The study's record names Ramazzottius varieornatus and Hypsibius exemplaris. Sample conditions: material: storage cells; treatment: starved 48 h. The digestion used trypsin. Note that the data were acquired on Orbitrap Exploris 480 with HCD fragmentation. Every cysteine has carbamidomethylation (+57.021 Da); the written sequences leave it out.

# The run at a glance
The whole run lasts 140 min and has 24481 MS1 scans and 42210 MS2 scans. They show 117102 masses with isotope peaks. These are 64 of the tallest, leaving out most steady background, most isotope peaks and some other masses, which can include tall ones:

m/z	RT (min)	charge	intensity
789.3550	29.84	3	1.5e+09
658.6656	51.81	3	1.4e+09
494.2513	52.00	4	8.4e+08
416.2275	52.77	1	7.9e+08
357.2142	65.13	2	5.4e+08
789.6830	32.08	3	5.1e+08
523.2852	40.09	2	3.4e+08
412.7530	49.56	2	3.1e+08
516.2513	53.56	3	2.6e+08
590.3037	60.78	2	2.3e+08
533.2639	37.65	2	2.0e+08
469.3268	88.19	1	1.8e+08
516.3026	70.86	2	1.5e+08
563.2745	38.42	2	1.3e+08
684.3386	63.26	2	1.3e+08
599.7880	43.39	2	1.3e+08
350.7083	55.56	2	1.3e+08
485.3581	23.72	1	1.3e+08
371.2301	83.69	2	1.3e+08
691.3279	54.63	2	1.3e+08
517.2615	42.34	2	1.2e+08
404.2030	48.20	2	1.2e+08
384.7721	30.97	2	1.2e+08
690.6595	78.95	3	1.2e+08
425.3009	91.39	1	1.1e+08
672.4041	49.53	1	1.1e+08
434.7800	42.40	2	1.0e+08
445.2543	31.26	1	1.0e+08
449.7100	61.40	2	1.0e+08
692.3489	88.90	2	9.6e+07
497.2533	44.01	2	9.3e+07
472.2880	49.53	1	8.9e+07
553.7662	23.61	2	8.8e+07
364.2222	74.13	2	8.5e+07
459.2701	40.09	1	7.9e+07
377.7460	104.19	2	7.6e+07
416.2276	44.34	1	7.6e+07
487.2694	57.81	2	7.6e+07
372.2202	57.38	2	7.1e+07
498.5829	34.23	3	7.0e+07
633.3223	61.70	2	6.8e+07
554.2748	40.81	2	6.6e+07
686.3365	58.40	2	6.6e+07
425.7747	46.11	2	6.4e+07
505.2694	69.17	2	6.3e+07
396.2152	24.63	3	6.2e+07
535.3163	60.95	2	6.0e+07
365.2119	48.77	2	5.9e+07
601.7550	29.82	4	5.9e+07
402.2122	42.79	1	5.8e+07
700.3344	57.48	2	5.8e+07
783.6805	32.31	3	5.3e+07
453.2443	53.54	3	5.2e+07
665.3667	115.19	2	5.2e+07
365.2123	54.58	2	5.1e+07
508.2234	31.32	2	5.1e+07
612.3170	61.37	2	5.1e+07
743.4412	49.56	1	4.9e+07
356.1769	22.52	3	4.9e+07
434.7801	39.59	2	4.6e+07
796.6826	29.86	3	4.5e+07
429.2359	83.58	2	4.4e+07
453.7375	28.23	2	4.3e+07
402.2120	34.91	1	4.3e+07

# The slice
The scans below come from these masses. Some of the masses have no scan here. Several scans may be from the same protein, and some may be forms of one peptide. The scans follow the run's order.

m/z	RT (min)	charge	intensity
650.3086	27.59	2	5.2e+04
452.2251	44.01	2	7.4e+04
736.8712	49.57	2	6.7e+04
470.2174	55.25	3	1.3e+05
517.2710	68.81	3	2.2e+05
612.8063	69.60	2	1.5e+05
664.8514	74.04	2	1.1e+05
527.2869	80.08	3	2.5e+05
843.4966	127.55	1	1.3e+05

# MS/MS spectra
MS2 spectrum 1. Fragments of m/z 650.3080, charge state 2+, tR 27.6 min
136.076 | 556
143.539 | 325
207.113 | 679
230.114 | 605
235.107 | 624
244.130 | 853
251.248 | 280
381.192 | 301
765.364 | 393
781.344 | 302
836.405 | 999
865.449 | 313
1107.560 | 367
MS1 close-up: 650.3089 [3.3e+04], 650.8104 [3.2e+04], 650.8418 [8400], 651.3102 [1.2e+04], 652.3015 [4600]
Candidate peptides: {"YATQANNGVHPQ": "high"}
From: Protein RER1 (BV898_17407, A0A9X6RM49)
What each peak is:
836.41: y8
244.13: y2
207.11: a2
235.11: b2
230.11: int(TQ)
136.08: imm Y
765.36: y7
381.19: y3

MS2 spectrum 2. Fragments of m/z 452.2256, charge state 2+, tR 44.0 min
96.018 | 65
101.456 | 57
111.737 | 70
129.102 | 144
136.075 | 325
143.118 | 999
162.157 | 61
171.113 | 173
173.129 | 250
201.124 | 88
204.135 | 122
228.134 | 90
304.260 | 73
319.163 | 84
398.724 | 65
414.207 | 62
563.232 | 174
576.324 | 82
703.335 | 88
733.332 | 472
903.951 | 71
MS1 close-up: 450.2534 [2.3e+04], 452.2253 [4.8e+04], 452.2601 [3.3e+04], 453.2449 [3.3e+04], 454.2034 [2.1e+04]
Candidate peptides: {"GLGLDEDGK": "high"}
From: RuvB-like helicase (BV898_01247, A0A1W0XC69)
What each peak is:
143.12: a2
733.33: y7
563.23: y5
171.11: b2
129.10: y1-H2O
204.14: y2
228.13: b3
319.16: y3

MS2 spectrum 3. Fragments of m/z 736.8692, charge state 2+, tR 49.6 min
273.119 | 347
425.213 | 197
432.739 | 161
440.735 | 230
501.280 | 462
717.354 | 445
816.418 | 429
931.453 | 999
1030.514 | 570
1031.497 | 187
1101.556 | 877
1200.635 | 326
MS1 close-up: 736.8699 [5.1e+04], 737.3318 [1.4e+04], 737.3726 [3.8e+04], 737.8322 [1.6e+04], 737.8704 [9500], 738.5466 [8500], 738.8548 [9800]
Candidate peptides: {"GSGAVAVDVSEPTQR": "very high"}
From: Coiled-coil-helix-coiled-coil-helix domain-containing protein 7 (BV898_01452, A0A1W0XBI5)
What each peak is:
931.45: y8
1101.56: y10
1030.51: y9
501.28: y4
717.35: y6
816.42: y7
273.12: b4
1200.64: y11
425.21: b6-H2O

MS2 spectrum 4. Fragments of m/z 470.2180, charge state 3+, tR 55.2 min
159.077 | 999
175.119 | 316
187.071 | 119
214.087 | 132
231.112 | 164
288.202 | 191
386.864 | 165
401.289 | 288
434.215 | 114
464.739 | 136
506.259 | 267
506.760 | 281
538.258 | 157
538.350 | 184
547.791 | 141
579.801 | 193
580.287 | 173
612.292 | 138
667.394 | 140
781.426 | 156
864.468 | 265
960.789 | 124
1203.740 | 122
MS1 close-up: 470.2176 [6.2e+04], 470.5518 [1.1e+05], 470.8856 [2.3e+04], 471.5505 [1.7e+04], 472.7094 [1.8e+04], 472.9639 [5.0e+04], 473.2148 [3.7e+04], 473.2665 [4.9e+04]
Candidate peptides: {"DAFM[Oxidation]M[Oxidation]NEHLIR": "very high"}
From: type I protein arginine methyltransferase (BV898_12548, A0A1W0WDD5)
What each peak is:
159.08: a2
175.12: y1
401.29: y3
506.76: y8-CH4SO(2+) iso1
506.26: y8-CH4SO(2+)
864.47: y7-CH4SO
288.20: y2
538.35: y4
538.26: y8(2+)
781.43: y6
667.39: y5
464.74: y7(2+)
187.07: b2

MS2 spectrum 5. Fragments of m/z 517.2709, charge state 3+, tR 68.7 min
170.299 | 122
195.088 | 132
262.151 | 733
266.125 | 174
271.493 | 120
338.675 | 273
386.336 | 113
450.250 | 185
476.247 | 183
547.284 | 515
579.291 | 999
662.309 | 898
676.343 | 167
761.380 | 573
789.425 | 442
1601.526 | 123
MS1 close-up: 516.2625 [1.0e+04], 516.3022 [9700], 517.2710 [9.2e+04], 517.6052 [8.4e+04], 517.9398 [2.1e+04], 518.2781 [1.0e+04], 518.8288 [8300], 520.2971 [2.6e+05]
Candidate peptides: {"GHALAEPLVDAVDSR": "very high"}
From: type I protein arginine methyltransferase (BV898_12548, A0A1W0WDD5)
What each peak is:
579.29: b6
662.31: y6
262.15: y2
761.38: y7
547.28: y5
789.43: b8
338.68: b7(2+)
450.25: b5
476.25: y4
266.13: b3
676.34: b7
195.09: b2

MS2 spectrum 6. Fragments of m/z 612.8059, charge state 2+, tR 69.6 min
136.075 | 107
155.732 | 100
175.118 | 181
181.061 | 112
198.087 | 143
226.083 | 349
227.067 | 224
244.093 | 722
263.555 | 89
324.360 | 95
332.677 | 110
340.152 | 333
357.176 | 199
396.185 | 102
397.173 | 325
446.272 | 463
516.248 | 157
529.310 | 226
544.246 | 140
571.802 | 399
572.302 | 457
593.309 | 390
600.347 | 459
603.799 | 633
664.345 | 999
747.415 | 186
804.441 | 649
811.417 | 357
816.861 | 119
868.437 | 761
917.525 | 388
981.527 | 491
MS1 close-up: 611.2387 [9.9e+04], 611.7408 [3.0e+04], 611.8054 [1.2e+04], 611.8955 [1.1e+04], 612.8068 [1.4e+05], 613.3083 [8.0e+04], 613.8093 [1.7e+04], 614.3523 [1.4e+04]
Candidate peptides: {"QDLGFAM[Oxidation]GTLR": "very high"}
From: H/ACA ribonucleoprotein complex subunit 2 (BV898_14317, A0A9X6N9A1)
What each peak is:
664.35: y6
868.44: y8
244.09: b2
804.44: y8-CH4SO
603.80: precursor-H2O(2+)
981.53: y9
446.27: y4
600.35: y6-CH4SO
593.31: y5
917.53: y9-CH4SO
811.42: y7
226.08: b2-H2O
340.15: b3-NH3
397.17: b4-NH3
529.31: y5-CH4SO
227.07: b2-NH3
357.18: b3
747.42: y7-CH4SO
175.12: y1
544.25: b5-NH3
332.68: y6(2+)
396.19: b4-H2O

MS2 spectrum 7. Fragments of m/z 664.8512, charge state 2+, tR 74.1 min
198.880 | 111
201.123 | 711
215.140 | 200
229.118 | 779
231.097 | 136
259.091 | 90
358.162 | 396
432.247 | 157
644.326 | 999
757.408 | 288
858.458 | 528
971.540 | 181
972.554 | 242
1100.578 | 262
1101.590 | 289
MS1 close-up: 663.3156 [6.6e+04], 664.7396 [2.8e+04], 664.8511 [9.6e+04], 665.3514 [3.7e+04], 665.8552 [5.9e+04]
Candidate peptides: {"VEELTLPDGVEK": "very high"}
From: type I protein arginine methyltransferase (BV898_12548, A0A1W0WDD5)
What each peak is:
644.33: y6
229.12: b2
201.12: a2
858.46: y8
358.16: b3
1101.59: y10 iso1
757.41: y7
1100.58: y10
215.14: int(LT)
971.54: y9
432.25: y4
231.10: int(EE-CO)
259.09: int(EE)

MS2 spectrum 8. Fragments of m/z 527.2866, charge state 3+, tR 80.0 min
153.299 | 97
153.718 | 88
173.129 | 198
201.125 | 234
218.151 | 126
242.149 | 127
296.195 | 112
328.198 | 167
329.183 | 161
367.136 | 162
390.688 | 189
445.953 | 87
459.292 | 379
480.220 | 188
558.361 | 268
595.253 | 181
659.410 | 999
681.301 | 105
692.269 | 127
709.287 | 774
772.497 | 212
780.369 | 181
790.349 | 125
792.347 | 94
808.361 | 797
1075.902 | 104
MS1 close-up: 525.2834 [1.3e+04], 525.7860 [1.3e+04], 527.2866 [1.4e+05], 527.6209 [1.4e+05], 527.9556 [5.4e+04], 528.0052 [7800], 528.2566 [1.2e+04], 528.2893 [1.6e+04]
Candidate peptides: {"DNHLDNVITVIQAK": "very high"}
From: type I protein arginine methyltransferase (BV898_12548, A0A1W0WDD5)
What each peak is:
659.41: y6
808.36: b7
709.29: b6
459.29: y4
558.36: y5
201.13: y2-NH3
772.50: y7
480.22: b4
780.37: a7
595.25: b5
328.20: y3-H2O
367.14: b3
329.18: y3-NH3
242.15: int(IQ)
692.27: b6-NH3
218.15: y2
790.35: b7-H2O

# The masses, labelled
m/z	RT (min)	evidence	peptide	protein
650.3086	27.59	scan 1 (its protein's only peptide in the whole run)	YATQANNGVHPQ	Protein RER1 (A0A9X6RM49) (rests on one peptide)
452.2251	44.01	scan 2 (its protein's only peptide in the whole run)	GLGLDEDGK	RuvB-like helicase (A0A1W0XC69) (rests on one peptide)
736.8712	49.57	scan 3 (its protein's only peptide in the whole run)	GSGAVAVDVSEPTQR	Coiled-coil-helix-coiled-coil-helix domain-containing protein 7 (A0A1W0XBI5) (rests on one peptide)
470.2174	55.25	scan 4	DAFM[Oxidation]M[Oxidation]NEHLIR	type I protein arginine methyltransferase (A0A1W0WDD5)
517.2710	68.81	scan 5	GHALAEPLVDAVDSR	type I protein arginine methyltransferase (A0A1W0WDD5)
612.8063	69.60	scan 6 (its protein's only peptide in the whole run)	QDLGFAM[Oxidation]GTLR	H/ACA ribonucleoprotein complex subunit 2 (A0A9X6N9A1) (rests on one peptide)
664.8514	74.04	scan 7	VEELTLPDGVEK	type I protein arginine methyltransferase (A0A1W0WDD5)
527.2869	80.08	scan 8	DNHLDNVITVIQAK	type I protein arginine methyltransferase (A0A1W0WDD5)
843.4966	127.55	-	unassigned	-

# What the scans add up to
- Scans 4, 5, 7 and 8: 4 peptides of type I protein arginine methyltransferase (BV898_12548, A0A1W0WDD5). These scans cover residues 112-122, 166-191 and 265-279 of its 424 residues.